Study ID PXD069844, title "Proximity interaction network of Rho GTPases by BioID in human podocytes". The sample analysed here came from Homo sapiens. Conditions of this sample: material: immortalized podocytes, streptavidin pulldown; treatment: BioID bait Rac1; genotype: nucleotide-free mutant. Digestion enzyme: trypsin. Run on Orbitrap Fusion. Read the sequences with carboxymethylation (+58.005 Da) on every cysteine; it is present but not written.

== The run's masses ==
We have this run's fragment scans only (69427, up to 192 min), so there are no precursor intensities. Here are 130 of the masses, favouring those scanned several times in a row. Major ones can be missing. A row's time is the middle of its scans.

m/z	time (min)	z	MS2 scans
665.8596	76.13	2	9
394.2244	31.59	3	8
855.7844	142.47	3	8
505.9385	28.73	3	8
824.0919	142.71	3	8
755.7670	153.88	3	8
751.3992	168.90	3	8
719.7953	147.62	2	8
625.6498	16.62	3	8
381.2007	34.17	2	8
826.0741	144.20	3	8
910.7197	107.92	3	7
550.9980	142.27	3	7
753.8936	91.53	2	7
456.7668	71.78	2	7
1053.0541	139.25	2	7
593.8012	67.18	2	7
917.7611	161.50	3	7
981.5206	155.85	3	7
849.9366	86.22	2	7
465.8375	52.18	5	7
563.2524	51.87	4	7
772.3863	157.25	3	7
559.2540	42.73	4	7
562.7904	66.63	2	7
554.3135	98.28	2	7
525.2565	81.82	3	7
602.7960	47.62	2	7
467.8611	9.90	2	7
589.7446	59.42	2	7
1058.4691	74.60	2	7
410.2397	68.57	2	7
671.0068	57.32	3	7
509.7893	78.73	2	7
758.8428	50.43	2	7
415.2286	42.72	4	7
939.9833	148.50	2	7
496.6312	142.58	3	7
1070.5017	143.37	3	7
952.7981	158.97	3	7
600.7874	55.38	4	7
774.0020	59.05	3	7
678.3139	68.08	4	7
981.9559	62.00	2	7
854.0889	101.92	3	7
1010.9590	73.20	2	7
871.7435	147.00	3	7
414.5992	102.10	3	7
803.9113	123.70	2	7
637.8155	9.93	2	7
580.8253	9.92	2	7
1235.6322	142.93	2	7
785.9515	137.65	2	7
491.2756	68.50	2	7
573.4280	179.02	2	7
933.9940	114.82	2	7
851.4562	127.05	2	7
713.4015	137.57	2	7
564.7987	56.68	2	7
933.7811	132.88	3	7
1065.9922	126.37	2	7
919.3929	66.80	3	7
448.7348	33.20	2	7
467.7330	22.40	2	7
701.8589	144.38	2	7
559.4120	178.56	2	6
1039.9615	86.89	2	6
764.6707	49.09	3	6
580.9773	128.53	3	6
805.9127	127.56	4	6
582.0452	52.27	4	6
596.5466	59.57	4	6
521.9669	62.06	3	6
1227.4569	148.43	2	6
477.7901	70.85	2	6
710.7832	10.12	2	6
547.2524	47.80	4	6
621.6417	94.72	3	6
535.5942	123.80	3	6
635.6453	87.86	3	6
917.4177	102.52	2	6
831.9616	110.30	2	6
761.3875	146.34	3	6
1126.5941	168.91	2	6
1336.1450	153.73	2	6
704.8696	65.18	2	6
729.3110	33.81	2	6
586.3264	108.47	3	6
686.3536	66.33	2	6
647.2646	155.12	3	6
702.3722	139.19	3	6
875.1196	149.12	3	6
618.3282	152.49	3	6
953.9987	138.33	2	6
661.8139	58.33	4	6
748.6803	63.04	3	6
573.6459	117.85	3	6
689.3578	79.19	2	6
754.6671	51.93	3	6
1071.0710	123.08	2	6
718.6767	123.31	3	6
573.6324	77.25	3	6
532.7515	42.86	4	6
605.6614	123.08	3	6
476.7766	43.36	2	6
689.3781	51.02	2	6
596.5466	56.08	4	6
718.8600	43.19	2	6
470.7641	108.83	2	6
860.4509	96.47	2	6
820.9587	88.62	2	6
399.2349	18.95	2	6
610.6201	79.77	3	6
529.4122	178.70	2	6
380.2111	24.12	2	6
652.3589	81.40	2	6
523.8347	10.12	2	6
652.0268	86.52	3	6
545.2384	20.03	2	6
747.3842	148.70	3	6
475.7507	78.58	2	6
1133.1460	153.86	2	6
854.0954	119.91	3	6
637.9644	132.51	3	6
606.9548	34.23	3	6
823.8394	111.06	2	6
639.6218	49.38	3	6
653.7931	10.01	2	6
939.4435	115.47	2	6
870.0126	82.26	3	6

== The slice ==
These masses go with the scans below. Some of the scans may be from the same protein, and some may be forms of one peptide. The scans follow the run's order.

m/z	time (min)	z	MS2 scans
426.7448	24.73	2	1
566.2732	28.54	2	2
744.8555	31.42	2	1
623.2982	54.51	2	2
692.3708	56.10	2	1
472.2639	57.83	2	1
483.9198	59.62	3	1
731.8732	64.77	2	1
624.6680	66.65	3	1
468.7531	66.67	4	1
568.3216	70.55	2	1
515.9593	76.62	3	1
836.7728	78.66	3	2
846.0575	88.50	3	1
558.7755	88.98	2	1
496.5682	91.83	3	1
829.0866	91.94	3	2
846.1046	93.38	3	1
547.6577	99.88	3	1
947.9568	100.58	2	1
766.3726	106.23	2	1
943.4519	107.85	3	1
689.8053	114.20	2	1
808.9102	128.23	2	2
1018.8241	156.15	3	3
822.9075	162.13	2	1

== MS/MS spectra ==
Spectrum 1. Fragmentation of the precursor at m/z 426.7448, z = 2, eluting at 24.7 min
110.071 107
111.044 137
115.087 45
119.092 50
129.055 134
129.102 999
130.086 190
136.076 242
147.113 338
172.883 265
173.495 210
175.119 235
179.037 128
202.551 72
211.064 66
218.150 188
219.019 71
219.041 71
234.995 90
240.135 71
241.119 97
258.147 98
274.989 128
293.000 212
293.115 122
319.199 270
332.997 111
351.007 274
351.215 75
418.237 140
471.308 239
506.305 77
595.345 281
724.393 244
Annotation:
147.113: y1
218.150: y2
319.199: y3
595.345: y5
724.393: y6
258.147: b2
129.102: y1-H2O
130.086: y1-NH3
240.135: b2-H2O
241.119: b2-NH3
418.237: p-NH3^2
136.076: Y immonium
Likeliest peptide: KEYITAK
Est. probability: 0.99

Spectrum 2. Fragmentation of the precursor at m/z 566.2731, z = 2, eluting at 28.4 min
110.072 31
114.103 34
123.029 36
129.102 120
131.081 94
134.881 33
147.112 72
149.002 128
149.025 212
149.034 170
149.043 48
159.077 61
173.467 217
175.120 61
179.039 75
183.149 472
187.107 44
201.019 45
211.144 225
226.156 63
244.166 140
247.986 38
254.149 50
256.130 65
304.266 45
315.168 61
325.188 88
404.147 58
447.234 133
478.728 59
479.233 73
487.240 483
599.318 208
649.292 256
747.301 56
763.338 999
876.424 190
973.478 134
Annotation:
175.120: y1
447.234: y4
649.292: y6
763.338: y7
876.424: y8
973.478: y9
487.240: y9^2
159.077: b2
256.130: b3
478.728: y9-NH3^2
131.081: a2
183.149: int. PI-CO
211.144: int. PI
315.168: int. INS
325.188: int. PIN
404.147: int. NSDS
Likeliest peptide: SAPINSDSQGR
Est. probability: 0.99

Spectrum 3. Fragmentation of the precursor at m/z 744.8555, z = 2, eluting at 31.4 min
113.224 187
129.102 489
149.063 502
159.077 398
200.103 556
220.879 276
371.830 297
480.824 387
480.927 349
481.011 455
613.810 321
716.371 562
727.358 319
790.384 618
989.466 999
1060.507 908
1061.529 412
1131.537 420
Annotation:
989.466: y10
1060.507: y11
1131.537: y12
159.077: b2
129.102: y1-H2O
200.103: int. AAG
Likeliest peptide: SAAQAAAQTNS(+27.99)NAAGK
Est. probability: 0.30
Not ruled out: SAAQAAAQT(+27.99)NSNAAGK (confidence 0.10)

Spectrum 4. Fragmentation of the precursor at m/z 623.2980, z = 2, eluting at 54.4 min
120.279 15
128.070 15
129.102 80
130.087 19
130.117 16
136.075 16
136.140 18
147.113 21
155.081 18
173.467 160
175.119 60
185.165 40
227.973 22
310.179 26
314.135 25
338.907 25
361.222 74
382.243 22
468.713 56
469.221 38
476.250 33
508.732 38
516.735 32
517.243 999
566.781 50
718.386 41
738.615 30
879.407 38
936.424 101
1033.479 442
Annotation:
175.119: y1
361.222: y3
476.250: y4
718.386: y6
879.407: y7
936.424: y8
468.713: y8^2
1033.479: y9
517.243: y9^2
566.781: y10^2
310.179: b3
508.732: y9-NH3^2
155.081: int. PG
Likeliest peptide: (+42.01)-AVPGCNKDSVR
Est. probability: 0.99

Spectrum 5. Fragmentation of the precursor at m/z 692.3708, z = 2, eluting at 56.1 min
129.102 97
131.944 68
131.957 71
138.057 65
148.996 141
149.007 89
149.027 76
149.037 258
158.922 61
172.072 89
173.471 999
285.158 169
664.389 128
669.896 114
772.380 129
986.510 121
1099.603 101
Annotation:
772.380: y7
986.510: y9
1099.603: y10
172.072: b2
285.158: b3
Likeliest peptide: NGILTISHATSNR
Est. probability: 0.90

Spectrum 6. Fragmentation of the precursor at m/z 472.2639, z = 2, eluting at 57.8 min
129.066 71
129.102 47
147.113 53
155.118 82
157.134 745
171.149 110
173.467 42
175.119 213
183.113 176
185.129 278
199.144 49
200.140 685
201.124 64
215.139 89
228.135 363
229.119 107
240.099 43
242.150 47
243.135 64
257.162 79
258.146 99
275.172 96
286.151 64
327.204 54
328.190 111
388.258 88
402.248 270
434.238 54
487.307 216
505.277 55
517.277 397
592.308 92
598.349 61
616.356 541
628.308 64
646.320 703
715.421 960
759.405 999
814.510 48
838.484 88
Annotation:
175.119: y1
402.248: y3
517.277: y4
646.320: y5
759.405: y6
185.129: b2
286.151: y2-NH3
628.308: y5-H2O
157.134: a2
200.140: int. VQ-CO
215.139: int. IE-CO
228.135: int. VQ
243.135: int. IE
Likeliest peptide: AIIEDVQR
Est. probability: 0.99

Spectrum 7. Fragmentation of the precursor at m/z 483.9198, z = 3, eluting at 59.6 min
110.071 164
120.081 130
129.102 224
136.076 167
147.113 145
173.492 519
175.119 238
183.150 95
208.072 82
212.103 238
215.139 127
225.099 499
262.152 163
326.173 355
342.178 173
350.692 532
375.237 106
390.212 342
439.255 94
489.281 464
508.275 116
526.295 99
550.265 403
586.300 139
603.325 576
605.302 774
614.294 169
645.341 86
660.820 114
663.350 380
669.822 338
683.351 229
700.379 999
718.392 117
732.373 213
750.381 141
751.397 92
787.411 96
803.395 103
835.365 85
Annotation:
175.119: y1
262.152: y2
390.212: y3
489.281: y4
603.325: y5
700.379: y6
350.692: y6^2
787.411: y7
225.099: b2
550.265: b5
663.350: b6
750.381: b7
586.300: y5-NH3
683.351: y6-NH3
342.178: y6-NH3^2
645.341: b6-H2O
732.373: b7-H2O
212.103: int. PN
326.173: int. PLD
439.255: int. PLDL
110.071: H immonium
Likeliest peptide: SHPLDLSPNVQSR
Est. probability: 0.99

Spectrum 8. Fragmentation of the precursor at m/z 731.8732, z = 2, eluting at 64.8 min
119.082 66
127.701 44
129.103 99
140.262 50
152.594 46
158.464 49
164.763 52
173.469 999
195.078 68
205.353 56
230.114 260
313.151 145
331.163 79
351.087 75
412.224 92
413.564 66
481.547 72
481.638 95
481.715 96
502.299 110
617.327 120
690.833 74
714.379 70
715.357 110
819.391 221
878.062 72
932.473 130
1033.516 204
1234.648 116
Annotation:
502.299: y5
617.327: y6
819.391: y8
932.473: y9
1033.516: y10
230.114: b2
331.163: b3
129.103: y1-H2O
313.151: b3-H2O
412.224: b4-H2O
714.379: b7-NH3
Likeliest peptide: TQTVTISDN(+0.98)ANAVK
Est. probability: 0.95

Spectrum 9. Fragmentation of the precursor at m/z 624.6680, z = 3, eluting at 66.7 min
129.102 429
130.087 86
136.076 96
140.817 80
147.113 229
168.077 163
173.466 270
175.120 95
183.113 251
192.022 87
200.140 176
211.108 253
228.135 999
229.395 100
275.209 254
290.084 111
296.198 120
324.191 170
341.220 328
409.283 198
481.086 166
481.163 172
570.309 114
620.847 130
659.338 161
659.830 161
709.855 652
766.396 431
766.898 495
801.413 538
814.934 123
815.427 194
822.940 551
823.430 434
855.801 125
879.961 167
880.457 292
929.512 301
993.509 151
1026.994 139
Annotation:
147.113: y1
275.209: y2
801.413: y7
929.512: y8
709.855: y12^2
766.396: y13^2
822.940: y14^2
879.961: y15^2
228.135: b2
341.220: b3
129.102: y1-H2O
130.087: y1-NH3
570.309: y10-NH3^2
211.108: b2-NH3
324.191: b3-NH3
200.140: a2
290.084: int. CQ
766.898: y13^2 isotope
880.457: y15^2 isotope
Likeliest peptide: LNLLTCQVKPNAEDKK
Est. probability: 0.99

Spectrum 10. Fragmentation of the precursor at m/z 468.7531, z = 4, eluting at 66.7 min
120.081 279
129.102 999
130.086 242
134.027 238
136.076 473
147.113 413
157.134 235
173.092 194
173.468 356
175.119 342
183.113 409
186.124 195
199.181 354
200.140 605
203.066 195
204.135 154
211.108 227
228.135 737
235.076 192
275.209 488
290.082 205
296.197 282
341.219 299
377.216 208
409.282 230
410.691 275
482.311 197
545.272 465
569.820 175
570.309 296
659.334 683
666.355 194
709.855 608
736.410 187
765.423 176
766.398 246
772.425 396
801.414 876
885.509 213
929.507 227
Same neutral mass as scan 9, at another charge and at about the same time. Shared peaks include scan 9's b2, b3, y1, y2, y7, y8, y12^2 and y13^2.
Annotation:
147.113: y1
275.209: y2
801.414: y7
929.507: y8
659.334: y11^2
709.855: y12^2
766.398: y13^2
228.135: b2
341.219: b3
129.102: y1-H2O
130.086: y1-NH3
569.820: y10-H2O^2
570.309: y10-NH3^2
211.108: b2-NH3
200.140: a2
290.082: int. CQ
Likeliest peptide: LNLLTCQVKPNAEDKK
Est. probability: 0.99

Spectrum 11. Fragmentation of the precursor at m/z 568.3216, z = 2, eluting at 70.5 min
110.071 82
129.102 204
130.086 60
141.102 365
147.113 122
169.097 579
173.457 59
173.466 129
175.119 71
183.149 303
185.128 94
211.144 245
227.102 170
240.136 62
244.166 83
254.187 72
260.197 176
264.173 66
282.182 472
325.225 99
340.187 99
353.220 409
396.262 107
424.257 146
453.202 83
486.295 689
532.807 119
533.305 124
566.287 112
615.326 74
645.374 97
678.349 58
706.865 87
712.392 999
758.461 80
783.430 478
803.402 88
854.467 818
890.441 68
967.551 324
Annotation:
147.113: y1
260.197: y2
486.295: y4
615.326: y5
712.392: y6
783.430: y7
854.467: y8
967.551: y9
532.807: y10^2
169.097: b2
282.182: b3
353.220: b4
424.257: b5
129.102: y1-H2O
130.086: y1-NH3
264.173: b3-H2O
141.102: a2
254.187: a3
325.225: a4
396.262: a5
183.149: int. PI-CO
185.128: int. IA
211.144: int. PI
227.102: int. PE
240.136: int. AAP
340.187: int. PEL
453.202: int. PEPE
566.287: int. PEPEL
533.305: y10^2 isotope
Likeliest peptide: APIAAPEPELK
Est. probability: 0.99

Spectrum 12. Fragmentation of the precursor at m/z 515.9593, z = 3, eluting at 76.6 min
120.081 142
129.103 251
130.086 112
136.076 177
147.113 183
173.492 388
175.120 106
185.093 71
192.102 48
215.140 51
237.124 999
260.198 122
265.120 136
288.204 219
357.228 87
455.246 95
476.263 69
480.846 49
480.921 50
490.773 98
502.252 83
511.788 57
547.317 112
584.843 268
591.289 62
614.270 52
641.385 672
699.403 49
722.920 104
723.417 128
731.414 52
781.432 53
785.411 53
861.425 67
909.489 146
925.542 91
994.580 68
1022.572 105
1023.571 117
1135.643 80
Annotation:
147.113: y1
260.198: y2
925.542: y8
584.843: y10^2
641.385: y11^2
722.920: y12^2
265.120: b2
129.103: y1-H2O
130.086: y1-NH3
237.124: a2
357.228: int. LSR
136.076: Y immonium
723.417: y12^2 isotope
Likeliest peptide: TYLSRPPTEQLLK
Est. probability: 0.99

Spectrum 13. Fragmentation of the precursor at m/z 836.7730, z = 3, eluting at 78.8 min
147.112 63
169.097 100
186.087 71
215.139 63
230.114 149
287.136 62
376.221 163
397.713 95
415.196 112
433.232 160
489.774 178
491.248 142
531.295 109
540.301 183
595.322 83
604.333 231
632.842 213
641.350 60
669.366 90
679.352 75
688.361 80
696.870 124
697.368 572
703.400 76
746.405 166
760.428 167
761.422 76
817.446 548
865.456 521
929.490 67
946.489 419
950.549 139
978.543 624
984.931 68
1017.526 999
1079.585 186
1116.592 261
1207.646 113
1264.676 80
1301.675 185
Annotation:
147.112: y1
376.221: y4
491.248: y5
604.333: y6
703.400: y7
760.428: y8
817.446: y9
946.489: y10
1017.526: y11
1116.592: y12
1301.675: y14
697.368: b7
397.713: b8^2
865.456: b9
433.232: b9^2
978.543: b10
489.774: b10^2
1079.585: b11
540.301: b11^2
1207.646: b12
1264.676: b13
632.842: b13^2
696.870: b14^2
746.405: b15^2
679.352: b7-H2O
531.295: b11-H2O^2
595.322: b12-H2O^2
688.361: b14-NH3^2
950.549: a10
169.097: int. AP
186.087: int. QG
215.139: int. IT
230.114: int. TQ
287.136: int. TQG
415.196: int. TQGQ
Likeliest peptide: SPRPTSAPAITQGQVAEGGVLDASAK
Est. probability: 0.99

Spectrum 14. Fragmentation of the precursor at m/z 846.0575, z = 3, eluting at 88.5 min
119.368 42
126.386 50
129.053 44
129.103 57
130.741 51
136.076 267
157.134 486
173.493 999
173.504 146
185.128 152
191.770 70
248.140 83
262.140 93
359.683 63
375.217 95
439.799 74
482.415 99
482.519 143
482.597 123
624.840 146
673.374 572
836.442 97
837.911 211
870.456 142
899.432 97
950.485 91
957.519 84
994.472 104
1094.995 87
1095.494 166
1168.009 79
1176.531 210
Annotation:
262.140: y2
375.217: y3
836.442: y7
950.485: y8
1094.995: y19^2
1176.531: y20^2
185.128: b2
129.103: y1-H2O
1168.009: y20-NH3^2
157.134: a2
136.076: Y immonium
1095.494: y19^2 isotope
Likeliest peptide: AIYN(+0.98)SGQDHVQNEENYAQVLDK
Est. probability: 0.45
Not ruled out: AIYNSGQDHVQN(+0.98)EENYAQVLDK (confidence 0.30); AIYNSGQDHVQNEEN(+0.98)YAQVLDK (confidence 0.05); AIYNSGQDHVQ(+0.98)NEENYAQVLDK (confidence 0.05)

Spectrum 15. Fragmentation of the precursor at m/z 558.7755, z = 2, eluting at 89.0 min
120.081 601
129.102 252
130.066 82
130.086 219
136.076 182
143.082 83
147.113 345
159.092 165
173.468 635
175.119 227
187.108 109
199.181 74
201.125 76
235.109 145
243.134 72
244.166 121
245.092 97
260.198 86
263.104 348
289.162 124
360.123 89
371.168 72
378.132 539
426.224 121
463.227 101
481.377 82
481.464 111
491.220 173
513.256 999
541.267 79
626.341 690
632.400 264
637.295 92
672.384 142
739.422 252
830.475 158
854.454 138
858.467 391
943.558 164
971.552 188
Annotation:
175.119: y1
289.162: y2
426.224: y3
513.256: y4
626.341: y5
739.422: y6
854.454: y7
263.104: b2
378.132: b3
491.220: b4
245.092: b2-H2O
360.123: b3-H2O
235.109: a2
201.125: int. IS
120.081: F immonium
Likeliest peptide: (+27.99)-SFDLISHNR
Est. probability: 0.80
Not ruled out: S(+27.99)FDLISHNR (confidence 0.10)

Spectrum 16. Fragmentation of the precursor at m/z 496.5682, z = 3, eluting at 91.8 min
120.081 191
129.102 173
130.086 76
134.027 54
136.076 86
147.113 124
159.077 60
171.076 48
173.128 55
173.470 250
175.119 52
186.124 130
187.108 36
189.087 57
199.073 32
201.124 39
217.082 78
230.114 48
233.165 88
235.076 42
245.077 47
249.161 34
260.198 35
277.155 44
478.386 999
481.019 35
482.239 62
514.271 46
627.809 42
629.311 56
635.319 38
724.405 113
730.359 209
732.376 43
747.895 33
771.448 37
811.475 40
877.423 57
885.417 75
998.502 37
Annotation:
147.113: y1
260.198: y2
811.475: y6
514.271: y8^2
217.082: b2
129.102: y1-H2O
130.086: y1-NH3
627.809: y10-NH3^2
199.073: b2-H2O
189.087: a2
120.081: F immonium
Likeliest peptide: TDEDTDFKEFLK
Est. probability: 0.90

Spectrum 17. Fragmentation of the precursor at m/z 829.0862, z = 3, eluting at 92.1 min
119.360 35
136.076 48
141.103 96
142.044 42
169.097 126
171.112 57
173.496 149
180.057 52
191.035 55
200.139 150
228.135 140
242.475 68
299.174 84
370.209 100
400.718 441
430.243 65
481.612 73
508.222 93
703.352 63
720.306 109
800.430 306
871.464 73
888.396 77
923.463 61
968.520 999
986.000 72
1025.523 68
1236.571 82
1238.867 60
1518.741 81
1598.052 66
Annotation:
430.243: y4
800.430: y8
400.718: y8^2
871.464: y9
968.520: y10
228.135: b2
299.174: b3
370.209: b4
1236.571: b12
200.139: a2
141.103: int. PA-CO
169.097: int. PA
Likeliest peptide: NLAAFPASHDPDPAIPAPTATPSAR
Est. probability: 0.90

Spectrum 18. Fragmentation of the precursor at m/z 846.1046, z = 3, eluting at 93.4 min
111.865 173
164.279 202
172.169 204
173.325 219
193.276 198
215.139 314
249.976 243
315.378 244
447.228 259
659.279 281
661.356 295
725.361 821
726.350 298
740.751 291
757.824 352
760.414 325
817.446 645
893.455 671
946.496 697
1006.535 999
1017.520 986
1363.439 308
Annotation:
760.414: y8
817.446: y9
946.496: y10
1017.520: y11
725.361: b7
893.455: b9
447.228: b9^2
1006.535: b10
215.139: int. IT
Likeliest peptide: (+27.99)-SPRPTSAPAITQGQVAEGGVLDASAK
Est. probability: 0.30

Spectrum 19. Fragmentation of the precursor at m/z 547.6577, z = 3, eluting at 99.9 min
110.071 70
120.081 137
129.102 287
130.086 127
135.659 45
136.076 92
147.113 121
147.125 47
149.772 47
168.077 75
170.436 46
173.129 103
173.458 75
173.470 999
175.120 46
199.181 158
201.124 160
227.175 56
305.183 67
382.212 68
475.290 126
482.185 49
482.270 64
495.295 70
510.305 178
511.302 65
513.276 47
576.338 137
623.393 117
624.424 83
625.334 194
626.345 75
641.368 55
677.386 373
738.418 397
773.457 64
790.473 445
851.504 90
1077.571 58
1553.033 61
Annotation:
147.113: y1
475.290: y5
576.338: y6
677.386: y7
790.473: y8
625.334: b6
738.418: b7
851.504: b8
129.102: y1-H2O
130.086: y1-NH3
201.124: a2
382.212: int. PGNL
495.295: int. PGNLL
Likeliest peptide: DIKPGNLLLTTGGTLK
Est. probability: 0.90

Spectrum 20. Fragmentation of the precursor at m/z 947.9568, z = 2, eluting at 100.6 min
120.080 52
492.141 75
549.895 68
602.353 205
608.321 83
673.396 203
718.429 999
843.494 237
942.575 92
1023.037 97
Annotation:
602.353: y6
673.396: y7
843.494: y9
942.575: y10
492.141: b4
Likeliest peptide: (+42.01)-SSNCTSTTAVAVAPLSASK
Est. probability: 0.90

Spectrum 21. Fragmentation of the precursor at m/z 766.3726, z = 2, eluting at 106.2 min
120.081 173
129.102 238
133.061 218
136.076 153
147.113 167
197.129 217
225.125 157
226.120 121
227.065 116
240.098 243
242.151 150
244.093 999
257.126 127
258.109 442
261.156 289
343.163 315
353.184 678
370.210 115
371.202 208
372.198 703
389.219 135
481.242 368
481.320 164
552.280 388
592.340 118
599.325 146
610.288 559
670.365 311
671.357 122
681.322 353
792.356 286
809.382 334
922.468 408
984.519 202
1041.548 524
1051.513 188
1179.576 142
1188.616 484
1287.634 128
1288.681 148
Annotation:
147.113: y1
261.156: y2
389.219: y3
552.280: y4
681.322: y5
809.382: y6
922.468: y7
1051.513: y8
1179.576: y9
225.125: b2
353.184: b3
481.242: b4
610.288: b5
129.102: y1-H2O
792.356: y6-NH3
197.129: a2
240.098: int. QE-H2O
242.151: int. LQ
257.126: int. QQ
258.109: int. QE
370.210: int. LQQ
136.076: Y immonium
Likeliest peptide: (-17.03)-QLQQELQEYQNK
Est. probability: 0.99

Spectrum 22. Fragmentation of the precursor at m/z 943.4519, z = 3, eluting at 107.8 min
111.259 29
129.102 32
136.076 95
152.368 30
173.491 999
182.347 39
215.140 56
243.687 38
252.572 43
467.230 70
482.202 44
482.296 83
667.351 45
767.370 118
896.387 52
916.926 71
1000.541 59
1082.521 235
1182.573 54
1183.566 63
Annotation:
467.230: y3
767.370: y6
1082.521: y9
1182.573: b11
916.926: b17^2
215.140: a2
136.076: Y immonium
Likeliest peptide: EILSNLHNSSSDVSYVSDINSVYER as its M+1 isotope
Est. probability: 0.60

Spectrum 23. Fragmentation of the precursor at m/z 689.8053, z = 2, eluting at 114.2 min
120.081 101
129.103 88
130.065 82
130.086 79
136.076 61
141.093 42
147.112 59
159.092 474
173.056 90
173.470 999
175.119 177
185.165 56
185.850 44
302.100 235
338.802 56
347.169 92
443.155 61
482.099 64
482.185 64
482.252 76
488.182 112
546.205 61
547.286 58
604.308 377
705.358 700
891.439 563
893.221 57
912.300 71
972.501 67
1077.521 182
Annotation:
175.119: y1
347.169: y3
547.286: y5
604.308: y6
705.358: y7
891.439: y8
1077.521: y9
173.056: b2
302.100: b3
488.182: b4
159.092: W immonium
Likeliest peptide: DGEWWTGSIGDR
Est. probability: 0.99

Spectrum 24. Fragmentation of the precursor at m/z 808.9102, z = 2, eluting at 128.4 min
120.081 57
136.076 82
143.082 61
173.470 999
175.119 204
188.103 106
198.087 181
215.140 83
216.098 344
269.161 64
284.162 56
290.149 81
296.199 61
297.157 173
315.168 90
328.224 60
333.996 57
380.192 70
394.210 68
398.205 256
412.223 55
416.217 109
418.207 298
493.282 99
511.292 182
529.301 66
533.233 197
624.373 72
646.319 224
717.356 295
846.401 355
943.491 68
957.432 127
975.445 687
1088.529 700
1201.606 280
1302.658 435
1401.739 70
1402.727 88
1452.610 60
Annotation:
175.119: y1
290.149: y2
418.207: y3
533.233: y4
646.319: y5
717.356: y6
846.401: y7
975.445: y8
1088.529: y9
1201.606: y10
1302.658: y11
1401.739: y12
216.098: b2
315.168: b3
416.217: b4
529.301: b5
957.432: y8-H2O
198.087: b2-H2O
297.157: b3-H2O
398.205: b4-H2O
511.292: b5-H2O
624.373: b6-H2O
188.103: a2
215.140: int. TL
328.224: int. TLL
Likeliest peptide: NTVTLLEEALDQDR
Est. probability: 0.99

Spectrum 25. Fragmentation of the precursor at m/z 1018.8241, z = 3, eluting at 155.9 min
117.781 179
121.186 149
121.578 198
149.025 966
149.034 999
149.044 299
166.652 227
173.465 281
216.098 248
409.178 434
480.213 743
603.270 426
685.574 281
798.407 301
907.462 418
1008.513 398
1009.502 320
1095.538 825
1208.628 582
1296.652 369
Annotation:
409.178: y3
480.213: y4
907.462: y8
1008.513: y9
1095.538: y10
1208.628: y11
603.270: b6
1296.652: b13-H2O
216.098: int. SQ
Likeliest peptide: TEDSGLQTQVIAAATQCALSTSQLVACTK
Est. probability: 0.90

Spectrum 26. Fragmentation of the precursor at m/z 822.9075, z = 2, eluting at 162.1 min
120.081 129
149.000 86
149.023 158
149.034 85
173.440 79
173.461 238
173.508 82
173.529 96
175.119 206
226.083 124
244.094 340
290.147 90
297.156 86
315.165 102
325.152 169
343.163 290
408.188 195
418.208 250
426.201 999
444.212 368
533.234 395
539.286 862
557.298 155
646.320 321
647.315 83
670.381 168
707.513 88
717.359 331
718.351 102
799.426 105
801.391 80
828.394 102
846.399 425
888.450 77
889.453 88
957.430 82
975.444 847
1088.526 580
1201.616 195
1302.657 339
Compared with scan 24, this peptide measures about 27.99 Da heavier. Recurring here: that scan's y4, y5, y6, y7, y8, y9, y10 and y11. Moved by the same mass: that scan's b2 to 244.094, b3 to 343.163, b4 to 444.212, b5 to 557.298.
Annotation:
175.119: y1
290.147: y2
418.208: y3
533.234: y4
646.320: y5
717.359: y6
846.399: y7
975.444: y8
1088.526: y9
1201.616: y10
1302.657: y11
244.094: b2
343.163: b3
444.212: b4
557.298: b5
670.381: b6
799.426: b7
828.394: y7-H2O
957.430: y8-H2O
226.083: b2-H2O
325.152: b3-H2O
426.201: b4-H2O
539.286: b5-H2O
315.165: a3
Likeliest peptide: (+27.99)-NTVTLLEEALDQDR
Est. probability: 0.90

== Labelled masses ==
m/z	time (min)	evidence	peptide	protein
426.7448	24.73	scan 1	KEYITAK	ASAP1
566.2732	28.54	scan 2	SAPINSDSQGR	PIP4K2B
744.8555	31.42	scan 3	SAAQAAAQTNS(+27.99)NAAGK (only a guess)	SERBP1, if the peptide is right
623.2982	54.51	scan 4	(+42.01)-AVPGCNKDSVR	SREK1IP1
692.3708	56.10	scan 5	NGILTISHATSNR	ASAP1
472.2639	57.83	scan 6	AIIEDVQR	ASAP1
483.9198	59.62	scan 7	SHPLDLSPNVQSR	ASAP1
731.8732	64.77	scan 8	TQTVTISDN(+0.98)ANAVK	EPB41
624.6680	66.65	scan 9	LNLLTCQVKPNAEDKK	ASAP1
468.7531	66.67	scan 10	LNLLTCQVKPNAEDKK	ASAP1
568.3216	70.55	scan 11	APIAAPEPELK	EPB41
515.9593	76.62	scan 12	TYLSRPPTEQLLK	MINK1
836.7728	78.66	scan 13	SPRPTSAPAITQGQVAEGGVLDASAK	EPB41
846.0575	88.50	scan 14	AIYN(+0.98)SGQDHVQNEENYAQVLDK (site uncertain)	ASAP1
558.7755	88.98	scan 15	(+27.99)-SFDLISHNR (site uncertain)	ASAP1
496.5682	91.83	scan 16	TDEDTDFKEFLK	ITSN2
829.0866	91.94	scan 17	NLAAFPASHDPDPAIPAPTATPSAR	MINK1
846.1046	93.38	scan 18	(+27.99)-SPRPTSAPAITQGQVAEGGVLDASAK (only a guess)	EPB41, if the peptide is right
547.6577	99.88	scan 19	DIKPGNLLLTTGGTLK	STK11
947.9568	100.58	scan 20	(+42.01)-SSNCTSTTAVAVAPLSASK	PIP4K2B
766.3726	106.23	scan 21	(-17.03)-QLQQELQEYQNK	ITSN2
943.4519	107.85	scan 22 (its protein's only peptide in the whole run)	EILSNLHNSSSDVSYVSDINSVYER as its M+1 isotope (uncertain)	IBTK, if the peptide is right (rests on one peptide)
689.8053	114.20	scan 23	DGEWWTGSIGDR	ITSN2
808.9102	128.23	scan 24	NTVTLLEEALDQDR	ASAP1
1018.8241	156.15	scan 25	TEDSGLQTQVIAAATQCALSTSQLVACTK	TLN1
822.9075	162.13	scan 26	(+27.99)-NTVTLLEEALDQDR	ASAP1

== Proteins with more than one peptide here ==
- Scans 1, 5, 6, 7, 9, 10, 14, 15, 24 and 26: 8 peptides of Arf-GAP with SH3 domain, ANK repeat and PH domain-containing protein 1 (ASAP1, Q9ULH1). These scans cover residues 55-68, 80-101, 351-363, 368-392, 440-447, 540-546 and 1021-1033 of its 1129 residues.
- Scans 2 and 20: 2 peptides of Phosphatidylinositol 5-phosphate 4-kinase type-2 beta (PIP4K2B, P78356). These scans cover residues 2-20 and 124-134 of its 416 residues.
- Scans 8, 11 and 13: 3 peptides of Protein 4.1 (EPB41, P11171). These scans cover residues 130-140, 555-580 and 734-747 of its 864 residues. Scan 18 may belong here too.
- Scans 12 and 17: 2 peptides of Misshapen-like kinase 1 (MINK1, Q8N4C8). These scans cover residues 273-285 and 609-633 of its 1332 residues.
- Scans 16, 21 and 23: 3 peptides of Intersectin-2 (ITSN2, Q9NZM3). These scans cover residues 539-550, 1014-1025 and 1319-1330 of its 1697 residues.